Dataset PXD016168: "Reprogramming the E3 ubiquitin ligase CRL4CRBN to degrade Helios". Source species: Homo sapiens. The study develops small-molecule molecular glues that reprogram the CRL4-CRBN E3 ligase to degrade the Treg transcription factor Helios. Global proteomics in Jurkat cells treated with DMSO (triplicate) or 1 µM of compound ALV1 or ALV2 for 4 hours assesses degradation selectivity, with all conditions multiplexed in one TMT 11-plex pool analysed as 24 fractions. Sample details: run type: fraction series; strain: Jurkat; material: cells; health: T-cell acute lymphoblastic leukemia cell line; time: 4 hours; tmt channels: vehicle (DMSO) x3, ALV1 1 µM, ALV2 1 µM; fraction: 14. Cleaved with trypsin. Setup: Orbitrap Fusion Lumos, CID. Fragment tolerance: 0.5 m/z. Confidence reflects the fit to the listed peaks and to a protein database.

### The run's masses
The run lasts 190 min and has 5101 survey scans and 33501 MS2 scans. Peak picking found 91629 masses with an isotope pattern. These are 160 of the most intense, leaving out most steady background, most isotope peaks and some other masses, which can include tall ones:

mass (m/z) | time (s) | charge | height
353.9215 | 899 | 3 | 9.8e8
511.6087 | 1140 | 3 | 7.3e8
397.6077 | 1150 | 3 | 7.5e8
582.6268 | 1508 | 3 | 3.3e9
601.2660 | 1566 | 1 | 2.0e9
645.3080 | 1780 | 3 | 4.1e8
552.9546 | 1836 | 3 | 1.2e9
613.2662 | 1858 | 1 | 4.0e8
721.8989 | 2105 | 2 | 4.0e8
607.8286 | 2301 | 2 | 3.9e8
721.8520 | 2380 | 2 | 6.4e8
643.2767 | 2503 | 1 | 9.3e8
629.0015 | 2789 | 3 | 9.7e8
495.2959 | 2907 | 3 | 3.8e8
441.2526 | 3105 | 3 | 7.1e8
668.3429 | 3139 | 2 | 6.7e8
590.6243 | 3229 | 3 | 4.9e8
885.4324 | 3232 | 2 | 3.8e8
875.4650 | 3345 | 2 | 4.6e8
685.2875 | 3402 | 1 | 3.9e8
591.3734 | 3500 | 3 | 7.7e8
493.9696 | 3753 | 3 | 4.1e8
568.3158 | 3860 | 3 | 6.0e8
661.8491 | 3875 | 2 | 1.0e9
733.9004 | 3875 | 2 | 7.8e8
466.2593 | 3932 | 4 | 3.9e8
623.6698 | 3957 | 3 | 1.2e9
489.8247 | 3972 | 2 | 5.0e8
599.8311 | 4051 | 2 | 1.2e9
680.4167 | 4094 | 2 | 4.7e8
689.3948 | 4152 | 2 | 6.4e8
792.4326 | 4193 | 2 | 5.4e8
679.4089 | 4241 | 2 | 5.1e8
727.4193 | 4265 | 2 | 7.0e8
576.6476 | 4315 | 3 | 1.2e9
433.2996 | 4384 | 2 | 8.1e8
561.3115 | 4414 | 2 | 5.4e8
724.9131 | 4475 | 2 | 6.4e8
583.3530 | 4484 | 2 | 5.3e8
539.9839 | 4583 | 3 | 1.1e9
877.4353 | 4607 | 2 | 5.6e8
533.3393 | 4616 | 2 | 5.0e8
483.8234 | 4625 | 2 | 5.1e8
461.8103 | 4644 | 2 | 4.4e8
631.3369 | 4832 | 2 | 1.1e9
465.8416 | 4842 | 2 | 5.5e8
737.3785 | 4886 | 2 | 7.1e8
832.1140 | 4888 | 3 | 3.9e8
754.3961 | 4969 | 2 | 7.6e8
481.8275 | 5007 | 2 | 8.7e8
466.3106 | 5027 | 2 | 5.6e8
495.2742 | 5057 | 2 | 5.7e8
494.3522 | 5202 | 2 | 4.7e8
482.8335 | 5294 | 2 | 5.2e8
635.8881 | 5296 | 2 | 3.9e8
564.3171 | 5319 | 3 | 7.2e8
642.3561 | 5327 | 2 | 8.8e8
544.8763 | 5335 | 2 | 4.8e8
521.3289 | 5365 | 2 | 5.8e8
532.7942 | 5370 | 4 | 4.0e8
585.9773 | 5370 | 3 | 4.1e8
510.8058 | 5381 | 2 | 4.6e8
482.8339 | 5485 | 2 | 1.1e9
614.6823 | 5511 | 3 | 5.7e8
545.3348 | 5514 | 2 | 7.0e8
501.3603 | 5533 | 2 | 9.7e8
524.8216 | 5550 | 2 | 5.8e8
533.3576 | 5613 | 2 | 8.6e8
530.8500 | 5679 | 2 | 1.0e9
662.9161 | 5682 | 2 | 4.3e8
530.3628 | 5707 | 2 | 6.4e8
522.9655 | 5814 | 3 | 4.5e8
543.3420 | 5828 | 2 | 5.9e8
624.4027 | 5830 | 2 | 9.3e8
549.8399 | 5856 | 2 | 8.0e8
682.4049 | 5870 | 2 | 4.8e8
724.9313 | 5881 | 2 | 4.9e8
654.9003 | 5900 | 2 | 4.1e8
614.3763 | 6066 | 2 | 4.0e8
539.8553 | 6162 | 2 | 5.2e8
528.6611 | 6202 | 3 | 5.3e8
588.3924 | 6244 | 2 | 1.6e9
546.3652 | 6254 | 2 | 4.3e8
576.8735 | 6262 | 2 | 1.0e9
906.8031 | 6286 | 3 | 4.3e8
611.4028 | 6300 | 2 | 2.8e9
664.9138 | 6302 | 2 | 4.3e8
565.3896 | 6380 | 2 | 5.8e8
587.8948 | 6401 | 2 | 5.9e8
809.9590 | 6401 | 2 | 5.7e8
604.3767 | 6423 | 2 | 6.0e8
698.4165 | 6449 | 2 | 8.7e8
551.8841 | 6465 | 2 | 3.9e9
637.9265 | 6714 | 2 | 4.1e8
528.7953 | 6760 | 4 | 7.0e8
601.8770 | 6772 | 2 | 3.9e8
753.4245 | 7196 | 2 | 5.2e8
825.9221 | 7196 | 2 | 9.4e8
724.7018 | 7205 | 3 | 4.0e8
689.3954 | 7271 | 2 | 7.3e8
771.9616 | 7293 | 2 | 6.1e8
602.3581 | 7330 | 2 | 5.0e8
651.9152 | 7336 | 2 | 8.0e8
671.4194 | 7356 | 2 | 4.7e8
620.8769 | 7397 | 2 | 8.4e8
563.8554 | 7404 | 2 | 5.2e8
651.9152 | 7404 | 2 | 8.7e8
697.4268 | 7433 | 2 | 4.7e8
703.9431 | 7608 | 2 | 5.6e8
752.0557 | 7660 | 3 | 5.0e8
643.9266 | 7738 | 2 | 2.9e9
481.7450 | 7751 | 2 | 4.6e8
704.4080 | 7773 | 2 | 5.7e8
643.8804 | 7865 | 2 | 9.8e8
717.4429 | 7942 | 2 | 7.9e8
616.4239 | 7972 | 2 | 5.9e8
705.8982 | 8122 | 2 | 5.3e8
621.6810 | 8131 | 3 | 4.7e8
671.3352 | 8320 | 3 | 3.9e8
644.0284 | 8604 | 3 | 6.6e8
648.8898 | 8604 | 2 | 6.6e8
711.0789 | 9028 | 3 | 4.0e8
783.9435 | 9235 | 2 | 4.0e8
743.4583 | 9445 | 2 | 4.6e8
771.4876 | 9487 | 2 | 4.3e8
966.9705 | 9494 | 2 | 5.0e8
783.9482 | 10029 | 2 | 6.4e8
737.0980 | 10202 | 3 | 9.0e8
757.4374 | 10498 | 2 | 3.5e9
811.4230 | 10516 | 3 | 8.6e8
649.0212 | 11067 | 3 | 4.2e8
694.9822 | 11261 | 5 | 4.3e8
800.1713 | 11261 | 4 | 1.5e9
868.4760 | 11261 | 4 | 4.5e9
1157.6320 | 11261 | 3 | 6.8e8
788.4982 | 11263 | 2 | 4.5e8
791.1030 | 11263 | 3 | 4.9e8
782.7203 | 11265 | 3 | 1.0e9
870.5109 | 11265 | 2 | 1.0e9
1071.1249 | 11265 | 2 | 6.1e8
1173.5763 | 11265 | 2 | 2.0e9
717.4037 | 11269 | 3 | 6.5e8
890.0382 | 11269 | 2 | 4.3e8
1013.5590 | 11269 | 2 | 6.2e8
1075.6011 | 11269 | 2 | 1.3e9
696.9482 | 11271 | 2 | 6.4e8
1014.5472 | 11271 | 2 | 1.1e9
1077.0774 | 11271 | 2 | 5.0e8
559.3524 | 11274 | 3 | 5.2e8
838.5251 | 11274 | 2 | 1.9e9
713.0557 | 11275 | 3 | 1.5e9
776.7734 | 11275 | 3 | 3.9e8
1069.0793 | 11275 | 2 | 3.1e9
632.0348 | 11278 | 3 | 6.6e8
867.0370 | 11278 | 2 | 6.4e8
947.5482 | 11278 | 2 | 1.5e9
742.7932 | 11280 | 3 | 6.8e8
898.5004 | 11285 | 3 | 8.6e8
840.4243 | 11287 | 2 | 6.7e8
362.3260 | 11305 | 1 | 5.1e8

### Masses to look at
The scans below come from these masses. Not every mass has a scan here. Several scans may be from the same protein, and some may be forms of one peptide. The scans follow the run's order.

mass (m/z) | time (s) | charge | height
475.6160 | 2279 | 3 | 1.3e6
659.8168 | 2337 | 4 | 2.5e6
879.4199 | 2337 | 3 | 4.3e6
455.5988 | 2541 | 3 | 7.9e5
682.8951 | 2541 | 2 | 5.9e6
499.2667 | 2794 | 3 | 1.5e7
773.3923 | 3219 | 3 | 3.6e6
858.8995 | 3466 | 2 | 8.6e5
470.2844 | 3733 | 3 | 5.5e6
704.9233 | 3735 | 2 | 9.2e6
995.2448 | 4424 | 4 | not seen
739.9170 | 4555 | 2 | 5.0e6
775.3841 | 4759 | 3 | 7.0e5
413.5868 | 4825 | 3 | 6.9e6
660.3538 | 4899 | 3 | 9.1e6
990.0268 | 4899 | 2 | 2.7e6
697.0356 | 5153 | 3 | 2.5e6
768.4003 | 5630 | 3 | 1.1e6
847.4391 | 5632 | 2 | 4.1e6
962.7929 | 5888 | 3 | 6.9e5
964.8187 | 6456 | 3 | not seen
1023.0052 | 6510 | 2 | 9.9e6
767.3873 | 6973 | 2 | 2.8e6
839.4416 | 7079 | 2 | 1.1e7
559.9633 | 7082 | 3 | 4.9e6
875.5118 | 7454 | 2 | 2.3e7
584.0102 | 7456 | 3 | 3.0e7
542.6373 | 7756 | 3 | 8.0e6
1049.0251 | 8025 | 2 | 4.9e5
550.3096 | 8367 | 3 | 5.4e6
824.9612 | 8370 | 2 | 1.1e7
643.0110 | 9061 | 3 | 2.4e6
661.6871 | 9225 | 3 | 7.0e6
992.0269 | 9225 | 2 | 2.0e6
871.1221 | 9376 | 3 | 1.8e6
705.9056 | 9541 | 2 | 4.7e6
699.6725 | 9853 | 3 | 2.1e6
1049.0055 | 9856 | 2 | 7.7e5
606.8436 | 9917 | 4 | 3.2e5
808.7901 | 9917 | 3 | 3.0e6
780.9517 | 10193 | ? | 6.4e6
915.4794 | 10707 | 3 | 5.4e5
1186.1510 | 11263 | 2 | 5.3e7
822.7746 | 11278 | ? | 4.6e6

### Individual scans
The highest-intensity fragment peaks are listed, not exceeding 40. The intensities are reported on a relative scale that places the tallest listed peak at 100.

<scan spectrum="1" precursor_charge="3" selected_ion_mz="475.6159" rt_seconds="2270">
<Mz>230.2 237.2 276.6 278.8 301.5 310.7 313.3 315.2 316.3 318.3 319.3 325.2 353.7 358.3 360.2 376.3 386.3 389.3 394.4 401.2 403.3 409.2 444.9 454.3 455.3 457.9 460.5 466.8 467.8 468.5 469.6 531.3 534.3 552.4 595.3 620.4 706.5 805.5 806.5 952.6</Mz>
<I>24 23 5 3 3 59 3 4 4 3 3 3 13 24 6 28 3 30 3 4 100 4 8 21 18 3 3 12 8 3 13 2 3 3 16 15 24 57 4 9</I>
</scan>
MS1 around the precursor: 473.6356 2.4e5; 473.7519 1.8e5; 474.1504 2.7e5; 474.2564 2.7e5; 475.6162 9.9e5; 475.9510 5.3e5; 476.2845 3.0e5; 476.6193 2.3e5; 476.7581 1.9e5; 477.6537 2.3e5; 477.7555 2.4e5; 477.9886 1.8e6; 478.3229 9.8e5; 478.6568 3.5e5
Top hit: [TMT6plex]-QPPPGVM[Oxidation]PK[TMT6plex] (prob. 99%)
From: CCR4-NOT transcription complex subunit 1 (CNOT1, A5YKK6)
What each peak is: y1 376.3; y2++ 237.2; y3 620.4; y3++ 310.7; y4++ 360.2; b1 358.3; b3 552.4; b4++ 325.2; b5 706.5; b5++ 353.7; b6 805.5; b6++ 403.3; b7 952.6; b6-H2O++ 394.4; parent-H2O+++ 469.6; b6 iso1 806.5

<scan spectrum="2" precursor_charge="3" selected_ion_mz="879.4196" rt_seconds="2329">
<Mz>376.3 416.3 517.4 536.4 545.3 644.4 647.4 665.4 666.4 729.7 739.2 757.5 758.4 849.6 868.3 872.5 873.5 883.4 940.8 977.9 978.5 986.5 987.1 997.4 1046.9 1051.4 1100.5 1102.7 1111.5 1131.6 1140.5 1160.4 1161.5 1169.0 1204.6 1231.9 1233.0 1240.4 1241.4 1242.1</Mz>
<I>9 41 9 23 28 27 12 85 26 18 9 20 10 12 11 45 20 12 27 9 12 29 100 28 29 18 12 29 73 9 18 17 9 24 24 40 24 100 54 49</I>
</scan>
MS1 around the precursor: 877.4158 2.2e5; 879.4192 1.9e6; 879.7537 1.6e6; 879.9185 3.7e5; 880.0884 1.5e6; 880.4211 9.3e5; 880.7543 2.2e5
Top hit: [TMT6plex]-ADEVLDC[Carbamidomethyl]QSNQNRPDEC[Carbamidomethyl]K[TMT6plex] (prob. 99%)
From: Protein PRR14L (PRR14L, Q5THK1)
What each peak is: y1 376.3; y2 536.4; y3 665.4; y10++ 739.2; y12++ 883.4; y13++ 940.8; y14++ 997.4; y15++ 1046.9; y16++ 1111.5; b2 416.3; b3 545.3; b4 644.4; b5 757.5; b6 872.5; b15++ 986.5; b16++ 1051.4; y3-H2O 647.4; a3 or y6++ 517.4; y3 iso1 666.4; b5 iso1 758.4; b6 iso1 873.5

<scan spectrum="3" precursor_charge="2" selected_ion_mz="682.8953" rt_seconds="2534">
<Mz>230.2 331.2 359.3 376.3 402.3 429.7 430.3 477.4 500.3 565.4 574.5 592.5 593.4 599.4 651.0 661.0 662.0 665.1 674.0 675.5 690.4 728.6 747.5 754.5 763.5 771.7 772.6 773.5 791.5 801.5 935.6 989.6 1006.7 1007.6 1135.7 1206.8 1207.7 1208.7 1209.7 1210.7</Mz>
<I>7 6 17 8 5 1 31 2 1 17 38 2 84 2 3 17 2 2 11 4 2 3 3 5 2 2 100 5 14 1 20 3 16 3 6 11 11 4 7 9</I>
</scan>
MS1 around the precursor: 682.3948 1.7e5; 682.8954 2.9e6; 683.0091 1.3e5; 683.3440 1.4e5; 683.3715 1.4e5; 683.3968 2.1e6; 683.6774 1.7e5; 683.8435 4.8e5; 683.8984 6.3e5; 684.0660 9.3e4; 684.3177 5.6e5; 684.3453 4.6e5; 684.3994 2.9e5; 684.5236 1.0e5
Top hit: [TMT6plex]-EAYPTPTK[TMT6plex] (prob. 99%)
From: Oxysterol-binding protein-related protein 8 (OSBPL8, Q9BZF1)
What each peak is: y1 376.3; y2 477.4; y3 574.5; y4 675.5; y5 772.6; y6 935.6; y7 1006.7; b1 359.3; b2 430.3; b3 593.4; b4 690.4; b5 791.5; y5-H2O 754.5; a1 331.2; a2 402.3; a3 565.4; parent-H2O++ 674.0; y7 iso1 1007.6

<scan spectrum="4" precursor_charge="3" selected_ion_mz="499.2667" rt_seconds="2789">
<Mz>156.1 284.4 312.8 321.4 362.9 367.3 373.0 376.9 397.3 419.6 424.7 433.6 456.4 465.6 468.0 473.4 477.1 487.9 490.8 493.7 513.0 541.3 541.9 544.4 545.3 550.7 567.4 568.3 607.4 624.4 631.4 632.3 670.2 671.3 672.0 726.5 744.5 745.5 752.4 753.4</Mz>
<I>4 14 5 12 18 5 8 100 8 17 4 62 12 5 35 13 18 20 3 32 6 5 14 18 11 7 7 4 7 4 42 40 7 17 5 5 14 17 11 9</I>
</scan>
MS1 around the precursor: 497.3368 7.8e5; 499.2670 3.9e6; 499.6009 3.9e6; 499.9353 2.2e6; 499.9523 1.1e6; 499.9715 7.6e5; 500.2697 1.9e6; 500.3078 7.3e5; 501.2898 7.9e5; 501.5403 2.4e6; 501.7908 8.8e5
Top hit: [TMT6plex]-HAEGQLSFIQH (prob. 99%)
From: CCR4-NOT transcription complex subunit 1 (CNOT1, A5YKK6)
What each peak is: y1 156.1; y3 397.3; y4 544.4; y5 631.4; y6 744.5; y6++ 373.0; b1 367.3; b3 567.4; b4 624.4; b4++ 312.8; b5 752.4; b5++ 376.9; b6++ 433.6; b7++ 477.1; b10++ 671.3; y6-H2O 726.5; y8-H2O++ 456.4; b7-H2O++ 468.0; b8-H2O++ 541.3; b3++ or y2 284.4

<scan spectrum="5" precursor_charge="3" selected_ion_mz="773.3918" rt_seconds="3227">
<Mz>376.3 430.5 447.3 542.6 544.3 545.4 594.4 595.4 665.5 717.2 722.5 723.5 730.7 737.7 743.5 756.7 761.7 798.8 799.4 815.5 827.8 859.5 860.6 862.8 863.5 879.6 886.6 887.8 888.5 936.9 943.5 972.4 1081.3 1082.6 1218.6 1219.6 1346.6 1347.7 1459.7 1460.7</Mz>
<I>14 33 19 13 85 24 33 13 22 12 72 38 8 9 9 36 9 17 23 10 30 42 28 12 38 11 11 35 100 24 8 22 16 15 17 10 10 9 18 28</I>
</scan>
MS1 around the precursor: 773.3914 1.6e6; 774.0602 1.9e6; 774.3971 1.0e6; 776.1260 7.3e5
Top hit: [TMT6plex]-AQDPSSAGC[Carbamidomethyl]DQIHGAFAK[TMT6plex] (prob. 99%)
From: Protein PRR14L (PRR14L, Q5THK1)
What each peak is: y1 376.3; y2 447.3; y3 594.4; y4 665.5; y5 722.5; y6 859.5; y6++ 430.5; y11++ 717.2; y15++ 887.8; b3 544.3; b6 815.5; b7 886.6; b8 943.5; b10 1218.6; b11 1346.6; b12 1459.7; b12++ 730.7; b13++ 798.8; b14++ 827.8; b15++ 862.8; b17++ 972.4; y8-H2O 1082.6; y12-H2O++ 743.5; b3 iso1 545.4; y3 iso1 595.4; y5 iso1 723.5; y6 iso1 860.6; b10 iso1 1219.6; b11 iso1 1347.7

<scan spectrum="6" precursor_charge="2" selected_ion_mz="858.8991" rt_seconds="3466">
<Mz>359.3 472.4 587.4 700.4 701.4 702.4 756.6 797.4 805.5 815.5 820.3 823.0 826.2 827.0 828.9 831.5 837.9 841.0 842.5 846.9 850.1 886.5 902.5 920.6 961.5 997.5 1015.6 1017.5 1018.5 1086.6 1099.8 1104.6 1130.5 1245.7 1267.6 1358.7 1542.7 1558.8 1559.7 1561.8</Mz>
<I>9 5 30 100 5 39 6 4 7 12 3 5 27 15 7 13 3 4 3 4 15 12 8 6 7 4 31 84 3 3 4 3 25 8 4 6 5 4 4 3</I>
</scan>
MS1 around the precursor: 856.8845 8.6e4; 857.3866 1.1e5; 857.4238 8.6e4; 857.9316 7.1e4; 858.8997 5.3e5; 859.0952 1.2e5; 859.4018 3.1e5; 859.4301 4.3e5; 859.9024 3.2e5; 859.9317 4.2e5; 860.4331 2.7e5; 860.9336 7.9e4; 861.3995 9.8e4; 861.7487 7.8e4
Top hit: [TMT6plex]-EIDDEAN[Deamidated]SYFQR (prob. 99%)
From: CCR4-NOT transcription complex subunit 1 (CNOT1, A5YKK6)
What each peak is: y5 700.4; y6 815.5; y7 886.5; y8 1015.6; y9 1130.5; y10 1245.7; y11 1358.7; b1 359.3; b2 472.4; b3 587.4; b4 702.4; b5 831.5; b6 902.5; b7 1017.5; b8 1104.6; b9 1267.6; b11 1542.7; y6-H2O 797.4; y8-H2O 997.5; b8-H2O 1086.6; parent-H2O++ 850.1; y5 iso1 701.4; b7 iso1 1018.5

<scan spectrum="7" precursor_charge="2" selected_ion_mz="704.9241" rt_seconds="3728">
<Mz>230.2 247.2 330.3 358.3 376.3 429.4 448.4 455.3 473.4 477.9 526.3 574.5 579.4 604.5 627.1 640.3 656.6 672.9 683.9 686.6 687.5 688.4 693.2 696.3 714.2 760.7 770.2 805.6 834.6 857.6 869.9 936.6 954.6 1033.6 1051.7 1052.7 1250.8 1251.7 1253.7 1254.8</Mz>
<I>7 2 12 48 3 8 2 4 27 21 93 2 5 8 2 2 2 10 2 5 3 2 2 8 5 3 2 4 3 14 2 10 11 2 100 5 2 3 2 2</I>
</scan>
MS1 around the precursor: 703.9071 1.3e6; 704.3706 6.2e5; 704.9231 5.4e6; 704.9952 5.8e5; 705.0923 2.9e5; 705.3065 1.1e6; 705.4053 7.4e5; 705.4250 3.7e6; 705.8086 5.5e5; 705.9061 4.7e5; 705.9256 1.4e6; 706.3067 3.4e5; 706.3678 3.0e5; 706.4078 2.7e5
Compared with scan 1, this peptide measures about 15.99 Da lighter. The peaks in common include that scan's b1, b6 and y1. Moved by the same mass: that scan's b7 to 936.6, y3 to 604.5.
Top hit: [TMT6plex]-QPPPGVMPK[TMT6plex] (prob. 99%)
From: CCR4-NOT transcription complex subunit 1 (CNOT1, A5YKK6)
What each peak is: y1 376.3; y2 473.4; y3 604.5; y5 760.7; y6 857.6; y6++ 429.4; y7 954.6; y7++ 477.9; y8 1051.7; y8++ 526.3; b1 358.3; b6 805.6; b7 936.6; b8 1033.6; y4-NH3 686.6; a1 330.3; parent-H2O++ 696.3; y8 iso1 1052.7

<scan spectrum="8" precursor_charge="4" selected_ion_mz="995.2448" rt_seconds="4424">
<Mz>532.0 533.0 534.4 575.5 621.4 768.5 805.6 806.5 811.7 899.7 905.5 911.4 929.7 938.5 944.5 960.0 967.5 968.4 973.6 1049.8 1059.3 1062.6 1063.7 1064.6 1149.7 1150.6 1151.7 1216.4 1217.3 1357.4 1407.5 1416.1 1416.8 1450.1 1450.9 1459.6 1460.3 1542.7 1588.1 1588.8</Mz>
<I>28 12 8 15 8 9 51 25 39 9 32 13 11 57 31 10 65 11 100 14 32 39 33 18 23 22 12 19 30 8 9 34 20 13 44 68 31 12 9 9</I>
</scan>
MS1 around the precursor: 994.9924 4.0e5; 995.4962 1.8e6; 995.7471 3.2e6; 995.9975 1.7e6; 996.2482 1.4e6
Top hit: [TMT6plex]-YRPENTPEPVSTSVSHYGAEPTTVSPC[Carbamidomethyl]PSSSAK[TMT6plex] (prob. 90%)
From: Tyrosine-protein kinase Yes (YES1, P07947)
What each peak is: y3 534.4; y4 621.4; y6 805.6; y8 1062.6; y8++ 532.0; y9 1149.7; y9++ 575.5; y12 1450.9; b19+++ 768.5; b20++ 1216.4; b25-H2O++ 1450.1; y6 iso1 806.5; y8 iso1 1063.7

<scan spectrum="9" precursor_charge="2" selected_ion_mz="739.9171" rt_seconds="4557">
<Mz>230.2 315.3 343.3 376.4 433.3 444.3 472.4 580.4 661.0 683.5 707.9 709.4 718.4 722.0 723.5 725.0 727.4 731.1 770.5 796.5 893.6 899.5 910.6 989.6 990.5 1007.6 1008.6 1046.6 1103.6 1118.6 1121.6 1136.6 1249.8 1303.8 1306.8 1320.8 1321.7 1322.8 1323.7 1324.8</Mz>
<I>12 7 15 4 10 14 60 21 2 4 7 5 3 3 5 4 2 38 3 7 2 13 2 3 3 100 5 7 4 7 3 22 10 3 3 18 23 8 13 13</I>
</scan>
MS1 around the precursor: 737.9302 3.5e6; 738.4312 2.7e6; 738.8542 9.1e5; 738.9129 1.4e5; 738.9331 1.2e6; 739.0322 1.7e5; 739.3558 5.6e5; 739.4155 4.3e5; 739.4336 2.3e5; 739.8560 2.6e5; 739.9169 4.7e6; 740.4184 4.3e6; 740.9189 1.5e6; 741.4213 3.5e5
Top hit: [TMT6plex]-LEPNSEFGK[TMT6plex] (prob. 99%)
From: Protein PRR14L (PRR14L, Q5THK1)
What each peak is: y1 376.4; y2 433.3; y3 580.4; y4 709.4; y5 796.5; y6 910.6; y7 1007.6; y8 1136.6; b1 343.3; b2 472.4; b4 683.5; b5 770.5; b6 899.5; b7 1046.6; b8 1103.6; y6-NH3 893.6; y7-H2O 989.6; y8-H2O 1118.6; a1 315.3; a2 444.3; parent-H2O++ 731.1; y7 iso1 1008.6

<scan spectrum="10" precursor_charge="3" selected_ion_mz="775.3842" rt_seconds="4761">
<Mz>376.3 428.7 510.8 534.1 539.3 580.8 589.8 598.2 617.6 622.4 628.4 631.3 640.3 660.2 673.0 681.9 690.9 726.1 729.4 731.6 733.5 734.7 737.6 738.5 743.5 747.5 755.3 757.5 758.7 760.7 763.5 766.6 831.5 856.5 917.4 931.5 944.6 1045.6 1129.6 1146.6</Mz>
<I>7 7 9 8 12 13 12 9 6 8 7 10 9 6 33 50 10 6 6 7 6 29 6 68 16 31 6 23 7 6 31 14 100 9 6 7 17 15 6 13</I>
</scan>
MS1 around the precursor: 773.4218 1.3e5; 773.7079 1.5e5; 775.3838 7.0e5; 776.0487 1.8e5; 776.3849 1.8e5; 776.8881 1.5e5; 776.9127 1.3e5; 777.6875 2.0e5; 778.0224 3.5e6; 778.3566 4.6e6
Top hit: [TMT6plex]-AAHSFYNGTTTLPISDEDR (prob. 99%)
From: GMP synthase [glutamine-hydrolyzing] (GMPS, P49915)
What each peak is: y7 831.5; y8 944.6; y9 1045.6; y10 1146.6; b5 743.5; b7++ 510.8; b8++ 539.3; b9++ 589.8; b10++ 640.3; b11++ 690.9; b12++ 747.5; y10-NH3 1129.6; b9-H2O++ 580.8; b10-H2O++ 631.3; b11-H2O++ 681.9; b12-H2O++ 738.5

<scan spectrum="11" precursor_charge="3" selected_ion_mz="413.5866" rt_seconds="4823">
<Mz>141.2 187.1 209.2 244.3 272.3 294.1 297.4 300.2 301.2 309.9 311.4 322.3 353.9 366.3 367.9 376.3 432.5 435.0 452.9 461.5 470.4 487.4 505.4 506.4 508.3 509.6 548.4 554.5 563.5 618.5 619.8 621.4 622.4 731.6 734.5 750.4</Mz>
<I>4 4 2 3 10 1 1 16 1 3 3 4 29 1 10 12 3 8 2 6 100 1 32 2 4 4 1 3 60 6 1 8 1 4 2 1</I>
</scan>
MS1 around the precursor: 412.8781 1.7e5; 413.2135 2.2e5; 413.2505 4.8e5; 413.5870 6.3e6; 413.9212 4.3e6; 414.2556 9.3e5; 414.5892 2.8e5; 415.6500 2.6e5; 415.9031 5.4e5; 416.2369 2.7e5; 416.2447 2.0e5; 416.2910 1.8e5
Top hit: LWAHLIEK[TMT6plex] (prob. 99%)
From: Methylmalonyl-CoA mutase, mitochondrial (MMUT, P22033)
What each peak is: y1 376.3; y2 505.4; y3 618.5; y3++ 309.9; y4 731.6; y5++ 435.0; y6++ 470.4; y7++ 563.5; b2 300.2; b4 508.3; b5 621.4; b5++ 311.4; b6 734.5; b6++ 367.9; b7++ 432.5; y6-H2O++ 461.5; y7-H2O++ 554.5; a2 272.3; y2 iso1 506.4; b5 iso1 622.4

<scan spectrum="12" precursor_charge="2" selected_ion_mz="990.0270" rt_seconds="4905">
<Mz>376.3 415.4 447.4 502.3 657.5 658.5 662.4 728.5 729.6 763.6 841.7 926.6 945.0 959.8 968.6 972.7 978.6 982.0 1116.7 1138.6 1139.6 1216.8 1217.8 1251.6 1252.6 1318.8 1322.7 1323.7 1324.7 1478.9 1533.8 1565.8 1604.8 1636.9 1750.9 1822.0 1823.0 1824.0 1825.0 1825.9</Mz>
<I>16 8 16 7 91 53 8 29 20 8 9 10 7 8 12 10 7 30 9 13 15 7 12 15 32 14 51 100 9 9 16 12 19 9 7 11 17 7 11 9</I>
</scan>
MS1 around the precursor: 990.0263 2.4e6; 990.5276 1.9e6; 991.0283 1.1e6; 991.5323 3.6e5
Top hit: [TMT6plex]-NASC[Carbamidomethyl]TTNC[Carbamidomethyl]LAPLAK[TMT6plex] (prob. 99%)
From: Glyceraldehyde-3-phosphate dehydrogenase (GAPDH, P04406) (or a close relative)
What each peak is: y1 376.3; y2 447.4; y4 657.5; y5 728.5; y6 841.7; y9 1216.8; b2 415.4; b3 502.3; b4 662.4; b5 763.6; b7 978.6; b8 1138.6; b9 1251.6; b10 1322.7

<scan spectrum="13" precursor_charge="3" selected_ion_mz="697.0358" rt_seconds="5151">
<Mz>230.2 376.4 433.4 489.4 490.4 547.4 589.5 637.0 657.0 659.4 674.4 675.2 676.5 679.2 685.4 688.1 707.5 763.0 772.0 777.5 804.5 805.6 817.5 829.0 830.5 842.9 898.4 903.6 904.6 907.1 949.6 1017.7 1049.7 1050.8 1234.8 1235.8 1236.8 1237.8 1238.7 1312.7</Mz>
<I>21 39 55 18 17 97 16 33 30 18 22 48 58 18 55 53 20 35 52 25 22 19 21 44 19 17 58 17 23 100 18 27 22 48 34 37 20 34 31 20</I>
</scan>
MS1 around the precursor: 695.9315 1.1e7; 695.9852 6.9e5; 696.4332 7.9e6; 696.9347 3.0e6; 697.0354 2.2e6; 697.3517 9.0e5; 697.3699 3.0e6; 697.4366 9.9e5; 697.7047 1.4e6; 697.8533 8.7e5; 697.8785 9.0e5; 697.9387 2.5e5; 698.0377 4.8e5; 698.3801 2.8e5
Top hit: LYGAQFHPEVGLTENGK[TMT6plex] (prob. 99%)
From: GMP synthase [glutamine-hydrolyzing] (GMPS, P49915)
What each peak is: y1 376.4; y2 433.4; y3 547.4; y4 676.5; y5 777.5; y10++ 637.0; y13++ 842.9; y15++ 907.1; b7 817.5; b12 1312.7; b12++ 657.0; b13++ 707.5; b14++ 772.0; b15++ 829.0; b14-H2O++ 763.0; y4-NH3 or y16+++ 659.4

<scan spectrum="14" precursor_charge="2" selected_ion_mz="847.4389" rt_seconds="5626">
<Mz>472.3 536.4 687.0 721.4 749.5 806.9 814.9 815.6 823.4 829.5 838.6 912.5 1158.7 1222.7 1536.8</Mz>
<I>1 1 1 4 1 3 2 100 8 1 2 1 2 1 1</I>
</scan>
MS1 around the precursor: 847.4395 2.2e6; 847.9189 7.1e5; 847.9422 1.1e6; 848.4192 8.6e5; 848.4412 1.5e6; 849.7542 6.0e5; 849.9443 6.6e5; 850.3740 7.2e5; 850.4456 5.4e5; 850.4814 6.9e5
Top hit: [TMT6plex]-LENYYM[Oxidation]VC[Carbamidomethyl]K[TMT6plex] (prob. 90%)
From: ATP-dependent RNA helicase DDX55 (DDX55, Q8NHQ9)
What each peak is: y2 536.4; y7 1222.7; b2 472.3; b4 749.5; b5 912.5; b7 1158.7; a4 721.4

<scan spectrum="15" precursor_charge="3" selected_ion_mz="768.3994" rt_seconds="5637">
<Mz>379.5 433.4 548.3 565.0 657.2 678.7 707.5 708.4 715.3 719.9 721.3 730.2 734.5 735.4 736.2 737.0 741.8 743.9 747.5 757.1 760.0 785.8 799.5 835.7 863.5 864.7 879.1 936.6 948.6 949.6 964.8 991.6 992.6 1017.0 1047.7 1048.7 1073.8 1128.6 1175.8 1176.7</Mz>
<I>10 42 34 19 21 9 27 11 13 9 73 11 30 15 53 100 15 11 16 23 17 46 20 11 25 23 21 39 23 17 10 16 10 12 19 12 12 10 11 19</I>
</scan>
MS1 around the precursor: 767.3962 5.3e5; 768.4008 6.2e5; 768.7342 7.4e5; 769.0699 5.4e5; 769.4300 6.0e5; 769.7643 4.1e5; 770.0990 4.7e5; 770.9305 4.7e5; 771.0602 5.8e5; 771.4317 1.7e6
Top hit: [TMT6plex]-NFTDGALVQHQEWDGK[TMT6plex] (prob. 99%)
From: Fatty acid-binding protein 5 (FABP5, Q01469) (or a close relative)
What each peak is: y2 433.4; y3 548.3; y4 734.5; y5 863.5; y6 991.6; y7 1128.6; y7++ 565.0; y9++ 678.7; b4 707.5; b7 948.6; b8 1047.7; b9 1175.8; b10++ 657.2; b11++ 721.3; b12++ 785.8; b15++ 964.8; b5-NH3 747.5; b4 iso1 708.4; y4 iso1 735.4; b7 iso1 949.6; y6 iso1 992.6; b8 iso1 1048.7

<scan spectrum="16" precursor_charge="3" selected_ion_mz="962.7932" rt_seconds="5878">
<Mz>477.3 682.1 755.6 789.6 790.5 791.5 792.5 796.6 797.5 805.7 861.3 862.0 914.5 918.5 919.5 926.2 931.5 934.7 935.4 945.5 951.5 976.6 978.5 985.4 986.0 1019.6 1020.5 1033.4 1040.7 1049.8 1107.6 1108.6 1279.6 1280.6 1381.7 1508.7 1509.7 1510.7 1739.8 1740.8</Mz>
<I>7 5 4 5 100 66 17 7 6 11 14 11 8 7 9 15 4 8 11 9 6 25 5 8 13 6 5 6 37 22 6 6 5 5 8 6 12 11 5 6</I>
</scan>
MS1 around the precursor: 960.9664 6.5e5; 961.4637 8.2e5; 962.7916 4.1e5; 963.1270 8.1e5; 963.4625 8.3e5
Top hit: [TMT6plex]-PFM[Oxidation]LDEEGDTQTEETQPSETK[TMT6plex] (prob. 99%)
From: Eukaryotic translation initiation factor 2 subunit 2 (EIF2S2, P20042)
What each peak is: y2 477.3; y5 790.5; y6 918.5; y13++ 862.0; y20++ 1280.6; b6 978.5; b7 1107.6; b9 1279.6; b11 1508.7; b12++ 805.7; b14++ 934.7; b15++ 985.4; b12-H2O++ 796.6; y5 iso1 791.5

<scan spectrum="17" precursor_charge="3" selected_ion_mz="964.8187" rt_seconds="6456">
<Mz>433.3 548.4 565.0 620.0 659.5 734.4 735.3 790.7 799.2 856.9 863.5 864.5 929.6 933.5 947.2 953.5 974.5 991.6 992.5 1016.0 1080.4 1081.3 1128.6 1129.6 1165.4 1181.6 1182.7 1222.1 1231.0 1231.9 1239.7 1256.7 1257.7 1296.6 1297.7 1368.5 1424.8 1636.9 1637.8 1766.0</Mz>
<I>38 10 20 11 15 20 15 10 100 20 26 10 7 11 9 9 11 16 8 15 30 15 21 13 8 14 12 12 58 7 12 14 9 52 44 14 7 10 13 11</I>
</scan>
Relative to scan 15, this peptide measures about 589.26 Da heavier. Recurring here: scan 15's y2, y3, y4, y5, y6, y7 and y7++. Shifted by that mass, divided by the ion's charge: scan 15's b4 to 1296.6 (b9 here), b8 to 1636.9 (b13 here), b11++ to 1016.0 (b16++ here).
Top hit: [TMT6plex]-TQTVC[Carbamidomethyl]NFTDGALVQHQEWDGK[TMT6plex] (prob. 99%)
From: Fatty acid-binding protein 5 (FABP5, Q01469) (or a close relative)
What each peak is: y2 433.3; y3 548.4; y4 734.4; y5 863.5; y6 991.6; y7 1128.6; y7++ 565.0; y8 1256.7; y12++ 799.2; y13++ 856.9; b4 659.5; b6 933.5; b8 1181.6; b9 1296.6; b11 1424.8; b13 1636.9; b16++ 1016.0; b19++ 1231.0; y6-NH3 974.5; y8-NH3 1239.7; b7 or b17++ 1080.4; b19-NH3++ or b19-H2O++ 1222.1; y5 iso1 864.5; y6 iso1 992.5; y7 iso1 1129.6; b8 iso1 1182.7; y8 iso1 1257.7; b9 iso1 1297.7

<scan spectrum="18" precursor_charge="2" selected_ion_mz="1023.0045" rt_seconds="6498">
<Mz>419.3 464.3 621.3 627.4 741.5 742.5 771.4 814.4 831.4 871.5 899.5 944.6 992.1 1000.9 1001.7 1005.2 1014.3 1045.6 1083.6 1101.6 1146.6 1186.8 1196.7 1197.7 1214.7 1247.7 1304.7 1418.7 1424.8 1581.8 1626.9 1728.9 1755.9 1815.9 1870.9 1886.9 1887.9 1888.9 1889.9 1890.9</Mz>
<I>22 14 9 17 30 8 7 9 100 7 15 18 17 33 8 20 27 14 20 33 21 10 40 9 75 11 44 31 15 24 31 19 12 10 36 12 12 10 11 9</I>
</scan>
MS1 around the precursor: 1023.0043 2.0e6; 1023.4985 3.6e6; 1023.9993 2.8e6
Relative to scan 10, the neutral mass is about 279.14 Da lighter. Recurring here: that scan's y7, y8, y9 and y10. Moved by the same mass: that scan's b5 to 464.3 (b2 here).
Top hit: [TMT6plex]-SFYNGTTTLPISDEDR (prob. 99%)
From: GMP synthase [glutamine-hydrolyzing] (GMPS, P49915)
What each peak is: y3 419.3; y5 621.3; y7 831.4; y8 944.6; y9 1045.6; y10 1146.6; y11 1247.7; y12 1304.7; y13 1418.7; y14 1581.8; y15 1728.9; b2 464.3; b3 627.4; b4 741.5; b6 899.5; b8 1101.6; b9 1214.7; b11 1424.8; b13 1626.9; b14 1755.9; b15 1870.9; y7-NH3 814.4; b8-H2O 1083.6; b9-H2O 1196.7; a6 871.5; parent-H2O++ 1014.3; b4 iso1 742.5

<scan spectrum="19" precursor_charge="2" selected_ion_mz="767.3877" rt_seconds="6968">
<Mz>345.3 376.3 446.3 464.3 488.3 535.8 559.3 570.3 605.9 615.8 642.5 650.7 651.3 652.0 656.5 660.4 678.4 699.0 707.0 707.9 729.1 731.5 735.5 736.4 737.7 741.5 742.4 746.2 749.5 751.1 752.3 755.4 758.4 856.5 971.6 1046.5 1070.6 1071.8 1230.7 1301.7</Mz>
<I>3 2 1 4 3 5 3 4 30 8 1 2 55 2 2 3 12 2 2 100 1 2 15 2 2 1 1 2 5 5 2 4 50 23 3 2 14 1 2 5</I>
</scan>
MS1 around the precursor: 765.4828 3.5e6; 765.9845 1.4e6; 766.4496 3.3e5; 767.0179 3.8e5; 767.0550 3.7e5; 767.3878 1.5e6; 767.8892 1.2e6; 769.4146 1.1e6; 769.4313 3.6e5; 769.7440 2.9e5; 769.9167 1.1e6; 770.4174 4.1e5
Top hit: [TMT6plex]-EEPATVDVC[Carbamidomethyl]ALT (prob. 99%)
From: 2-oxoglutarate and iron-dependent oxygenase domain-containing protein 2 (OGFOD2, Q6N063)
What each peak is: y4 464.3; y6 678.4; y10 1046.5; b2 488.3; b4 656.5; b6 856.5; b7 971.6; b8 1070.6; b9 1230.7; b10 1301.7; y6-H2O 660.4; parent-H2O++ 758.4; b8 iso1 1071.8

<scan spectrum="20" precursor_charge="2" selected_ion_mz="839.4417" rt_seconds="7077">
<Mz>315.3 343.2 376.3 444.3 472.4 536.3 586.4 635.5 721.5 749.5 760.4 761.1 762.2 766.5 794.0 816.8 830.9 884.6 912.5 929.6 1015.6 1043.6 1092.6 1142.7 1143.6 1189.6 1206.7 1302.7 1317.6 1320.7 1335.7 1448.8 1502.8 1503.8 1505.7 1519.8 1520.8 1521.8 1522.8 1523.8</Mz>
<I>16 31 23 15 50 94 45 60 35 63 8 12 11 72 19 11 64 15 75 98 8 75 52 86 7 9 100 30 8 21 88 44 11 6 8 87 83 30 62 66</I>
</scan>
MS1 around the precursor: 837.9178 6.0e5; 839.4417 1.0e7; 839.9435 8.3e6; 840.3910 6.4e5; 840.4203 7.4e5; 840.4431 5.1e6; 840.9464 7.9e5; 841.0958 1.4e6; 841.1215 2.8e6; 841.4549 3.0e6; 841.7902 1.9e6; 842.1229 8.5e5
Relative to scan 14, the neutral mass is about 15.99 Da lighter. Shared peaks include that scan's b2, b4, b5 and y2. Moved by the same mass: that scan's b7 to 1142.7, y7 to 1206.7.
Top hit: [TMT6plex]-LENYYMVC[Carbamidomethyl]K[TMT6plex] (prob. 99%)
From: ATP-dependent RNA helicase DDX55 (DDX55, Q8NHQ9)
What each peak is: y1 376.3; y2 536.3; y3 635.5; y4 766.5; y5 929.6; y6 1092.6; y7 1206.7; y8 1335.7; b1 343.2; b2 472.4; b3 586.4; b4 749.5; b5 912.5; b6 1043.6; b7 1142.7; b8 1302.7; y7-NH3 1189.6; y8-H2O 1317.6; a1 315.3; a2 444.3; a5 884.6; a6 1015.6; parent-H2O++ 830.9; b7 iso1 1143.6

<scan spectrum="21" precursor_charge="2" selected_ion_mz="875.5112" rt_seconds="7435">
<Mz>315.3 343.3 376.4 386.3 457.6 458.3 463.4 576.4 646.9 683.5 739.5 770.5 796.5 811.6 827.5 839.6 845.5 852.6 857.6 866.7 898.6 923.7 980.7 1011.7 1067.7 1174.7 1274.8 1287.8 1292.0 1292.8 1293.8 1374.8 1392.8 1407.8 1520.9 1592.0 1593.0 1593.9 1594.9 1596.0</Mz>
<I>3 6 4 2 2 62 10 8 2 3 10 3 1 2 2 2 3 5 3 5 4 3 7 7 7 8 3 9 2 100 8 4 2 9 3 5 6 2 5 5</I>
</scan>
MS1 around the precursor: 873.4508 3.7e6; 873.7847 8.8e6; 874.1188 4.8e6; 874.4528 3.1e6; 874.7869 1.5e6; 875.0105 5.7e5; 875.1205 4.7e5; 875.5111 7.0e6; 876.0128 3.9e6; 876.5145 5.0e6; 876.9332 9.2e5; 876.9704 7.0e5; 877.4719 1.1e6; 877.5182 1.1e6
Top hit: [TMT6plex]-LDPQSGALYISK[TMT6plex] (prob. 99%)
From: CD48 antigen (CD48, P09326)
What each peak is: y1 376.4; y2 463.4; y3 576.4; y4 739.5; y5 852.6; y6 923.7; y7 980.7; y8 1067.7; y10 1292.8; y11 1407.8; b1 343.3; b2 458.3; b4 683.5; b5 770.5; b6 827.5; b7 898.6; b8 1011.7; b9 1174.7; b10 1287.8; b11 1374.8; y10-H2O 1274.8; a1 315.3; parent-H2O++ 866.7; y10 iso1 1293.8

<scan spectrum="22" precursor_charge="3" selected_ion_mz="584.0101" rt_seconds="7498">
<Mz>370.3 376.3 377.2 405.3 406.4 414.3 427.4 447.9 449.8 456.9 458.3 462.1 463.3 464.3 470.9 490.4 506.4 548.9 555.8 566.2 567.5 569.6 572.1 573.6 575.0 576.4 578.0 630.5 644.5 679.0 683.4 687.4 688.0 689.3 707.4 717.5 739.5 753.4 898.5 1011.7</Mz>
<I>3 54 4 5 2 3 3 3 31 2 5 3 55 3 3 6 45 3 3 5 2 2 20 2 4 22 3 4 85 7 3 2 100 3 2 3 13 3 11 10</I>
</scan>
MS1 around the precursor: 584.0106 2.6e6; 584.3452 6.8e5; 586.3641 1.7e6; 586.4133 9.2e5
Same neutral mass as scan 21, in a different charge state. The peaks in common include that scan's b2, b4, b7, b8, y1, y2, y3 and y4.
Top hit: [TMT6plex]-LDPQSGALYISK[TMT6plex] (prob. 99%)
From: CD48 antigen (CD48, P09326)
What each peak is: y1 376.3; y2 463.3; y3 576.4; y4 739.5; y4++ 370.3; b2 458.3; b4 683.4; b6++ 414.3; b7 898.5; b7++ 449.8; b8 1011.7; b8++ 506.4; b10++ 644.5; b11++ 688.0; b6-H2O++ 405.3; y1 iso1 377.2; y2 iso1 464.3

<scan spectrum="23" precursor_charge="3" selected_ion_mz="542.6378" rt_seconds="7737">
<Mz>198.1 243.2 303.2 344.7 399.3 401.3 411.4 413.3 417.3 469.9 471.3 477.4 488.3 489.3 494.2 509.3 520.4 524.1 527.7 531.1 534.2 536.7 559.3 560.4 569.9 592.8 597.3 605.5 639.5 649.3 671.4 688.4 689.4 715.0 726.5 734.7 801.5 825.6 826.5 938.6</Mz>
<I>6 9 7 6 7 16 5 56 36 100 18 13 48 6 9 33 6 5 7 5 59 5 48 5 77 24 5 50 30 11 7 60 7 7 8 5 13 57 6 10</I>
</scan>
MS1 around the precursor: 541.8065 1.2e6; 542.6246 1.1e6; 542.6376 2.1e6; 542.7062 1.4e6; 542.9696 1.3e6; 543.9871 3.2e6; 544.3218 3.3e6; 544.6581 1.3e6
Top hit: [TMT6plex]-QLPAWIEAANQR (prob. 99%)
From: Nischarin (NISCH, Q9Y2I1)
What each peak is: y2 303.2; y3 417.3; y4 488.3; y5 559.3; y6 688.4; y6++ 344.7; y7 801.5; y7++ 401.3; y8++ 494.2; b2 471.3; b4 639.5; b5 825.6; b5++ 413.3; b6 938.6; b6++ 469.9; b7++ 534.2; b8++ 569.9; b9++ 605.5; b11++ 726.5; y3-H2O 399.3; y6-NH3 671.4; parent-H2O+++ 536.7; y4 iso1 489.3; y5 iso1 560.4; y6 iso1 689.4; b5 iso1 826.5

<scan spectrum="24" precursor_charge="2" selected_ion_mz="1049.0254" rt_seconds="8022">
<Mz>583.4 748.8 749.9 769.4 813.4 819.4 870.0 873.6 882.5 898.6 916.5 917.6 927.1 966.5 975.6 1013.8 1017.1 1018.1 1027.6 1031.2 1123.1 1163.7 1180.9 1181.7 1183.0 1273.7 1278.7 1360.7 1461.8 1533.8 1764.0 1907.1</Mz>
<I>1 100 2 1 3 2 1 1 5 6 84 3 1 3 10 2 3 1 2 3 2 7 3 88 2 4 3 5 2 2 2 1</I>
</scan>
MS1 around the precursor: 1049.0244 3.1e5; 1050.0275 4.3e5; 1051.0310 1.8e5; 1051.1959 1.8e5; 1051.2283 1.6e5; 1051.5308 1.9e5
Top hit: IMYDLTSK[TMT6plex]PPGTTEWE (prob. 99%)
From: GMP synthase [glutamine-hydrolyzing] (GMPS, P49915)
What each peak is: y7 819.4; y8 916.5; y9 1273.7; y10 1360.7; y11 1461.8; b8 1181.7; b9 1278.7; b12 1533.8; b14 1764.0; b14++ 882.5; b15++ 975.6; y8-H2O 898.6; b8-H2O 1163.7; b15-H2O++ 966.5; y8 iso1 917.6

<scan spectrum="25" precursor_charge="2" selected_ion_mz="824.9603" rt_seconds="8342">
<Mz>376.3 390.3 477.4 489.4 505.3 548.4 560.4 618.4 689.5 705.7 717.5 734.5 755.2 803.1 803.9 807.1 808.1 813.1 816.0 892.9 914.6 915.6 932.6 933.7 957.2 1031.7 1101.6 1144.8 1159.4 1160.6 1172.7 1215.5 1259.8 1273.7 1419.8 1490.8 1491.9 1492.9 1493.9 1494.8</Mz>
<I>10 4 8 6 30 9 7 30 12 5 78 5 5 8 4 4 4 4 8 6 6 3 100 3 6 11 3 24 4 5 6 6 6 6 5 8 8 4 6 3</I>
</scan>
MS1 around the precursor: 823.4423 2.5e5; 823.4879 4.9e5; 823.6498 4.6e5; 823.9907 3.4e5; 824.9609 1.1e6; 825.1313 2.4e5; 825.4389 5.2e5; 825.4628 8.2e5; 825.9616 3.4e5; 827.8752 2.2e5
Top hit: [TMT6plex]-C[Carbamidomethyl]DLVPTWATK[TMT6plex] (prob. 99%)
From: Nucleolar GTP-binding protein 2 (GNL2, Q13823)
What each peak is: y1 376.3; y3 548.4; y4 734.5; y6 932.6; y7 1031.7; y8 1144.8; y9 1259.8; b1 390.3; b2 505.3; b3 618.4; b4 717.5; b7 1101.6; b8 1172.7; b9 1273.7; y6-H2O 914.6; a4 689.5; parent-H2O++ 816.0; y6 iso1 933.7

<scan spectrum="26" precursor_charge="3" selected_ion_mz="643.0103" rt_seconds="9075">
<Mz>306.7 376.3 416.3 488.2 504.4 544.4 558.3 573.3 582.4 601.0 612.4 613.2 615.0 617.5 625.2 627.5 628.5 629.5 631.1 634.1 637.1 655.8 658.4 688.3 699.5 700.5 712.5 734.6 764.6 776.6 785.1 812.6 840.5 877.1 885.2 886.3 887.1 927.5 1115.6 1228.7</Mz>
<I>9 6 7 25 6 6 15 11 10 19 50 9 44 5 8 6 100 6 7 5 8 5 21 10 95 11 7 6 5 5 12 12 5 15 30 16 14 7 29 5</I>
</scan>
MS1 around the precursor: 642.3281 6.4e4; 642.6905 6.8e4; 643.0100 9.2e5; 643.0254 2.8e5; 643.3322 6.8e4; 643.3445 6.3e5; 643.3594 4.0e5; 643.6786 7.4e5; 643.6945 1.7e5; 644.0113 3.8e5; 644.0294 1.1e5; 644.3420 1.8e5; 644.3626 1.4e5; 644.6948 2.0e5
Top hit: [TMT6plex]-LDGIPDC[Carbamidomethyl]DISPVQIR (prob. 99%)
From: Protein MIS12 homolog (MIS12, Q9H081)
What each peak is: y3 416.3; y5 612.4; y5++ 306.7; y6 699.5; y7 812.6; y8 927.5; y9++ 544.4; b4 628.5; b6 840.5; b8 1115.6; b8++ 558.3; b9 1228.7; b9++ 615.0; b10++ 658.4; b14++ 877.1; parent-H2O+++ 637.1; y5 iso1 613.2; b4 iso1 629.5; y6 iso1 700.5

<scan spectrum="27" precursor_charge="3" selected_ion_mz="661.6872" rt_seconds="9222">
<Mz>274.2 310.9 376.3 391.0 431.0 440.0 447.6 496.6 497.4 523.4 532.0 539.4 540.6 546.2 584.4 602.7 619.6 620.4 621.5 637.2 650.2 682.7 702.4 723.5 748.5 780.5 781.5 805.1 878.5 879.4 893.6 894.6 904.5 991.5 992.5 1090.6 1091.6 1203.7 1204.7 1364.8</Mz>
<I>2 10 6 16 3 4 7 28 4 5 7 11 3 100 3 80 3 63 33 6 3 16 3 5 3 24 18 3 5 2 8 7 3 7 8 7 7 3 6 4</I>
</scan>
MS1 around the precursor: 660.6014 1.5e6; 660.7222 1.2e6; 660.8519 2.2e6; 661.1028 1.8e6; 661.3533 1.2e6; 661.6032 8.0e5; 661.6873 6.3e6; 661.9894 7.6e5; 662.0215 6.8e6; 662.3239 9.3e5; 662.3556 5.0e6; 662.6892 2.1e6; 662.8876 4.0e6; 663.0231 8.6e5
Top hit: [TMT6plex]-DSC[Carbamidomethyl]NTALVLC[Carbamidomethyl]PFK[TMT6plex] (prob. 99%)
From: TNF receptor-associated factor 4 (TRAF4, Q9BUZ4)
What each peak is: y1 376.3; y2 523.4; y3 620.4; y3++ 310.9; y4 780.5; y4++ 391.0; y5 893.6; y6 992.5; b6 878.5; b6++ 440.0; b7 991.5; b7++ 496.6; b8 1090.6; b8++ 546.2; b9 1203.7; b9++ 602.7; b10++ 682.7; y3 iso1 621.5; b6 iso1 879.4

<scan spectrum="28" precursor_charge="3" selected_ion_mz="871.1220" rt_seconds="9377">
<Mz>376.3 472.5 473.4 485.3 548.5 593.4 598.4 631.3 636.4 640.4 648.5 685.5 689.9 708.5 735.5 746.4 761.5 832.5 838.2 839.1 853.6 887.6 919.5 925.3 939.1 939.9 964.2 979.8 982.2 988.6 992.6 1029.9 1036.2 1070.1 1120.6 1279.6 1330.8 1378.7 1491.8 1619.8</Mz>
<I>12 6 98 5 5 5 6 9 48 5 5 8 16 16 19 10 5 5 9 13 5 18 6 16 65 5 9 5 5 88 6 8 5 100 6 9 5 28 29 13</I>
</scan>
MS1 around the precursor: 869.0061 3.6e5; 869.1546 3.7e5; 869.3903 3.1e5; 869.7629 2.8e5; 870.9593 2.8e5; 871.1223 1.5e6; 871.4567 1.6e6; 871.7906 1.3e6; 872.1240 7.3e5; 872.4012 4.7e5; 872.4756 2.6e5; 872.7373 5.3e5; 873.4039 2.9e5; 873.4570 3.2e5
Top hit: [TMT6plex]-ESFDPNC[Carbamidomethyl]SLVIQQEVYPK[TMT6plex] (prob. 99%)
From: Zinc finger protein 189 (ZNF189, O75820)
What each peak is: y1 376.3; y2 473.4; y3 636.4; y4 735.5; y6 992.6; y7 1120.6; b3 593.4; b4 708.5; b6 919.5; b9 1279.6; b9++ 640.4; b10 1378.7; b10++ 689.9; b11 1491.8; b11++ 746.4; b12 1619.8; b14++ 939.1; b15++ 988.6; b16++ 1070.1; y12-H2O++ 838.2; b9-H2O++ 631.3; b15-H2O++ 979.8

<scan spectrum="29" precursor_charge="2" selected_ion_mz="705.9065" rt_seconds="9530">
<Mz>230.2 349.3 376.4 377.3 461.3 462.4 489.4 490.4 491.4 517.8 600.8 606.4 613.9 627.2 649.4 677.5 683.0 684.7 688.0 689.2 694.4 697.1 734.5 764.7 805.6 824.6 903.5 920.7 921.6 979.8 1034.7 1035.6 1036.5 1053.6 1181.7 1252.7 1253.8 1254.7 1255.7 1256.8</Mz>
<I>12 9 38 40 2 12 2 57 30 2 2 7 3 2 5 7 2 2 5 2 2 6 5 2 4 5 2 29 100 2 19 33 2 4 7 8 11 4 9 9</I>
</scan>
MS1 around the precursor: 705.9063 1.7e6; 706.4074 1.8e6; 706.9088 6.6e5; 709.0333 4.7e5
Top hit: [TMT6plex]-FLPFADDK[TMT6plex] (prob. 99%)
From: X-ray repair cross-complementing protein 6 (XRCC6, P12956)
What each peak is: y1 376.4; y3 606.4; y4 677.5; y5 824.6; y6 921.6; y7 1034.7; y7++ 517.8; b1 377.3; b2 490.4; b4 734.5; b5 805.6; b6 920.7; b7 1035.6; y6-H2O 903.5; a1 349.3; a2 462.4; parent-H2O++ 697.1; b7 iso1 1036.5

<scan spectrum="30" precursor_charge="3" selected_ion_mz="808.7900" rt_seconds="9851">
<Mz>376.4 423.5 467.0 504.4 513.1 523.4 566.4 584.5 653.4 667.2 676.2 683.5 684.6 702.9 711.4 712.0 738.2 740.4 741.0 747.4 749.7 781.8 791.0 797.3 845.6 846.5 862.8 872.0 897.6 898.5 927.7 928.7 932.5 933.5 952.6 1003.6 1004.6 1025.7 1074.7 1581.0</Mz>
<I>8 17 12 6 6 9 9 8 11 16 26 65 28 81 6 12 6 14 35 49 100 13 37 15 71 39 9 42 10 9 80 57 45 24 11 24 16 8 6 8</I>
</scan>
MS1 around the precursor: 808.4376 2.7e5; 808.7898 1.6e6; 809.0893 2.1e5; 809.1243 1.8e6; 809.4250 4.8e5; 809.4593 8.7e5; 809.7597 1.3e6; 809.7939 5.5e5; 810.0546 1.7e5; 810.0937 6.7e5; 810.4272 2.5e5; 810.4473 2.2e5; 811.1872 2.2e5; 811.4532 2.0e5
Top hit: [TMT6plex]-QILVPFPPQTAASPDEQK[TMT6plex] (prob. 99%)
From: DNA-directed RNA polymerase III subunit RPC5 (POLR3E, Q9NVU0)
What each peak is: y1 376.4; y2 504.4; y5 845.6; y5++ 423.5; y6 932.5; y6++ 467.0; y7 1003.6; y8 1074.7; y12++ 749.7; y14++ 872.0; b3 584.5; b4 683.5; b6 927.7; b7++ 513.1; b10++ 676.2; b11++ 711.4; b12++ 747.4; y12-H2O++ 740.4; b3-H2O 566.4; b10-H2O++ 667.2; b12-H2O++ 738.2; b13-H2O++ 781.8; b4 iso1 684.6; y5 iso1 846.5; b6 iso1 928.7; y6 iso1 933.5; y7 iso1 1004.6

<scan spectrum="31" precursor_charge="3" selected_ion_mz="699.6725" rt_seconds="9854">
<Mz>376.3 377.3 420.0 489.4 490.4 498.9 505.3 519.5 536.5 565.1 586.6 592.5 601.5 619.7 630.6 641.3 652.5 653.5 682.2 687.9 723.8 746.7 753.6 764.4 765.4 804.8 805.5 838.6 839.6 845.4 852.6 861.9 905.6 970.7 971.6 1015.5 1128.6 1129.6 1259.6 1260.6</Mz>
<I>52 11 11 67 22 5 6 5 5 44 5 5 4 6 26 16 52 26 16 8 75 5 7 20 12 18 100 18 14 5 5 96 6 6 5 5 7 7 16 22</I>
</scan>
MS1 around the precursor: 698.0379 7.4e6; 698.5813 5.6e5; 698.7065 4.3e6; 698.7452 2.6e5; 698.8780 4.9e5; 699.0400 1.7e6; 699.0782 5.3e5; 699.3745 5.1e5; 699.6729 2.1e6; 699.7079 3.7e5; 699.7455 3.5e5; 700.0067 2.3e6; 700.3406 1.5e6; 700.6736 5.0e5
Top hit: [TMT6plex]-DC[Carbamidomethyl]C[Carbamidomethyl]VSYGGMWYLK[TMT6plex] (prob. 99%)
From: DNA-directed RNA polymerase III subunit RPC5 (POLR3E, Q9NVU0)
What each peak is: y1 376.3; y2 489.4; y3 652.5; y4 838.6; y4++ 420.0; b2 505.3; b4 764.4; b7++ 536.5; b8 1128.6; b8++ 565.1; b9 1259.6; b9++ 630.6; b10++ 723.8; b11++ 804.8; b6-H2O++ 498.9; b12-H2O++ 852.6; y1 iso1 377.3; y2 iso1 490.4; y3 iso1 653.5; b4 iso1 765.4

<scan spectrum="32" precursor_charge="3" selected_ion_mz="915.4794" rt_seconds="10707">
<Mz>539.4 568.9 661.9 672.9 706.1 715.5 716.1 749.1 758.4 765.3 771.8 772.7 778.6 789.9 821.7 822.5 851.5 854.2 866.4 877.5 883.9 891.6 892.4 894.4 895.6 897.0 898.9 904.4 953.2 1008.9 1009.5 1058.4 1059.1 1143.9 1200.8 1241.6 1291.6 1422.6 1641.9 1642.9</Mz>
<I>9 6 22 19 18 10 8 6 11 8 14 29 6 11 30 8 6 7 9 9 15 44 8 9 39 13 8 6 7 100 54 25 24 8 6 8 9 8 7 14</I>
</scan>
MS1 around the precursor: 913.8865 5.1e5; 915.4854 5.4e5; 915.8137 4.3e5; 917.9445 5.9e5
Top hit: none found

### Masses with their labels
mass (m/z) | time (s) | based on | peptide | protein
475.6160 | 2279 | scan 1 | [TMT6plex]-QPPPGVM[Oxidation]PK[TMT6plex] | CNOT1
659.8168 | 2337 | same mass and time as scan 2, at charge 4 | [TMT6plex]-ADEVLDC[Carbamidomethyl]QSNQNRPDEC[Carbamidomethyl]K[TMT6plex] | PRR14L
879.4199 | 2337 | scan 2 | [TMT6plex]-ADEVLDC[Carbamidomethyl]QSNQNRPDEC[Carbamidomethyl]K[TMT6plex] | PRR14L
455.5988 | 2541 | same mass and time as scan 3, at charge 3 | [TMT6plex]-EAYPTPTK[TMT6plex] | OSBPL8
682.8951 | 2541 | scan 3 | [TMT6plex]-EAYPTPTK[TMT6plex] | OSBPL8
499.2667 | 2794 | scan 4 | [TMT6plex]-HAEGQLSFIQH | CNOT1
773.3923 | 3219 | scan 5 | [TMT6plex]-AQDPSSAGC[Carbamidomethyl]DQIHGAFAK[TMT6plex] | PRR14L
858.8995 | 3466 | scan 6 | [TMT6plex]-EIDDEAN[Deamidated]SYFQR | CNOT1
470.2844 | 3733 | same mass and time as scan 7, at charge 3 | [TMT6plex]-QPPPGVMPK[TMT6plex] | CNOT1
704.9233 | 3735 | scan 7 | [TMT6plex]-QPPPGVMPK[TMT6plex] | CNOT1
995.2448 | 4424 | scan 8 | [TMT6plex]-YRPENTPEPVSTSVSHYGAEPTTVSPC[Carbamidomethyl]PSSSAK[TMT6plex] | YES1
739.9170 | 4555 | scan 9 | [TMT6plex]-LEPNSEFGK[TMT6plex] | PRR14L
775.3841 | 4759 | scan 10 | [TMT6plex]-AAHSFYNGTTTLPISDEDR | GMPS
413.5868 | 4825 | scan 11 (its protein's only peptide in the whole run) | LWAHLIEK[TMT6plex] | MMUT (rests on one peptide)
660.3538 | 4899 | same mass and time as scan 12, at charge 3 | [TMT6plex]-NASC[Carbamidomethyl]TTNC[Carbamidomethyl]LAPLAK[TMT6plex] | GAPDH (or a close relative)
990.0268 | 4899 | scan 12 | [TMT6plex]-NASC[Carbamidomethyl]TTNC[Carbamidomethyl]LAPLAK[TMT6plex] | GAPDH (or a close relative)
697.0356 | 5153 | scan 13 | LYGAQFHPEVGLTENGK[TMT6plex] | GMPS
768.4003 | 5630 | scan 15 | [TMT6plex]-NFTDGALVQHQEWDGK[TMT6plex] | FABP5 (or a close relative)
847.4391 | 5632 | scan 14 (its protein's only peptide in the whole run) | [TMT6plex]-LENYYM[Oxidation]VC[Carbamidomethyl]K[TMT6plex] | DDX55 (rests on one peptide)
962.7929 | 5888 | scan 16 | [TMT6plex]-PFM[Oxidation]LDEEGDTQTEETQPSETK[TMT6plex] | EIF2S2
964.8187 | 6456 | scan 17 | [TMT6plex]-TQTVC[Carbamidomethyl]NFTDGALVQHQEWDGK[TMT6plex] | FABP5 (or a close relative)
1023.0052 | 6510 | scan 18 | [TMT6plex]-SFYNGTTTLPISDEDR | GMPS
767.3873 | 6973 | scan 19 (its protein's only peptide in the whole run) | [TMT6plex]-EEPATVDVC[Carbamidomethyl]ALT | OGFOD2 (rests on one peptide)
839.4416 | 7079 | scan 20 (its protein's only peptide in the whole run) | [TMT6plex]-LENYYMVC[Carbamidomethyl]K[TMT6plex] | DDX55 (rests on one peptide)
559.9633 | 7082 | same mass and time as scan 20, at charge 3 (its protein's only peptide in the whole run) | [TMT6plex]-LENYYMVC[Carbamidomethyl]K[TMT6plex] | DDX55 (rests on one peptide)
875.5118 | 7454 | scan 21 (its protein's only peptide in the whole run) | [TMT6plex]-LDPQSGALYISK[TMT6plex] | CD48 (rests on one peptide)
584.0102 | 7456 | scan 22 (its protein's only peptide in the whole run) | [TMT6plex]-LDPQSGALYISK[TMT6plex] | CD48 (rests on one peptide)
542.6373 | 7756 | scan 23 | [TMT6plex]-QLPAWIEAANQR | NISCH
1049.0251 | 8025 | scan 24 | IMYDLTSK[TMT6plex]PPGTTEWE | GMPS
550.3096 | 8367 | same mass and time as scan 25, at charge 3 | [TMT6plex]-C[Carbamidomethyl]DLVPTWATK[TMT6plex] | GNL2
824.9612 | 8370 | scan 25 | [TMT6plex]-C[Carbamidomethyl]DLVPTWATK[TMT6plex] | GNL2
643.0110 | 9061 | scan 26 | [TMT6plex]-LDGIPDC[Carbamidomethyl]DISPVQIR | MIS12
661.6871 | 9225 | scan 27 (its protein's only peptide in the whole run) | [TMT6plex]-DSC[Carbamidomethyl]NTALVLC[Carbamidomethyl]PFK[TMT6plex] | TRAF4 (rests on one peptide)
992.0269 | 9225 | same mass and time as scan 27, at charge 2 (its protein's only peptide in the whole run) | [TMT6plex]-DSC[Carbamidomethyl]NTALVLC[Carbamidomethyl]PFK[TMT6plex] | TRAF4 (rests on one peptide)
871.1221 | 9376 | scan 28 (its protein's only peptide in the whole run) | [TMT6plex]-ESFDPNC[Carbamidomethyl]SLVIQQEVYPK[TMT6plex] | ZNF189 (rests on one peptide)
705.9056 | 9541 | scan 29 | [TMT6plex]-FLPFADDK[TMT6plex] | XRCC6
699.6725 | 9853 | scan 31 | [TMT6plex]-DC[Carbamidomethyl]C[Carbamidomethyl]VSYGGMWYLK[TMT6plex] | POLR3E
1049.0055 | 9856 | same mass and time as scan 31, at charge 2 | [TMT6plex]-DC[Carbamidomethyl]C[Carbamidomethyl]VSYGGMWYLK[TMT6plex] | POLR3E
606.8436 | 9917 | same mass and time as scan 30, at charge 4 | [TMT6plex]-QILVPFPPQTAASPDEQK[TMT6plex] | POLR3E
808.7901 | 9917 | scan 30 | [TMT6plex]-QILVPFPPQTAASPDEQK[TMT6plex] | POLR3E
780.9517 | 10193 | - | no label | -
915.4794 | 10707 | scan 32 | no label | -
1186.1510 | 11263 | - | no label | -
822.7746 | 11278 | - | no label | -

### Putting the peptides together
- Scans 1, 4, 6 and 7: 3 peptides of CCR4-NOT transcription complex subunit 1 (CNOT1, A5YKK6). These scans cover residues 401-411, 686-694 and 843-854 of its 2376 residues.
- Scans 2, 5 and 9: 3 peptides of Protein PRR14L (PRR14L, Q5THK1). These scans cover residues 966-983, 1202-1210 and 1495-1512 of its 2151 residues.
- Scans 10, 13, 18 and 24: 4 peptides of GMP synthase [glutamine-hydrolyzing] (GMPS, P49915). These scans cover residues 184-200, 299-317 and 678-693 of its 693 residues.
- Scans 15 and 17: 2 peptides of Fatty acid-binding protein 5 (FABP5, Q01469). These scans cover residues 83-103 of its 135 residues. Each could also come from a close relative.
- Scans 30 and 31: 2 peptides of DNA-directed RNA polymerase III subunit RPC5 (POLR3E, Q9NVU0). These scans cover residues 618-635 and 691-703 of its 708 residues.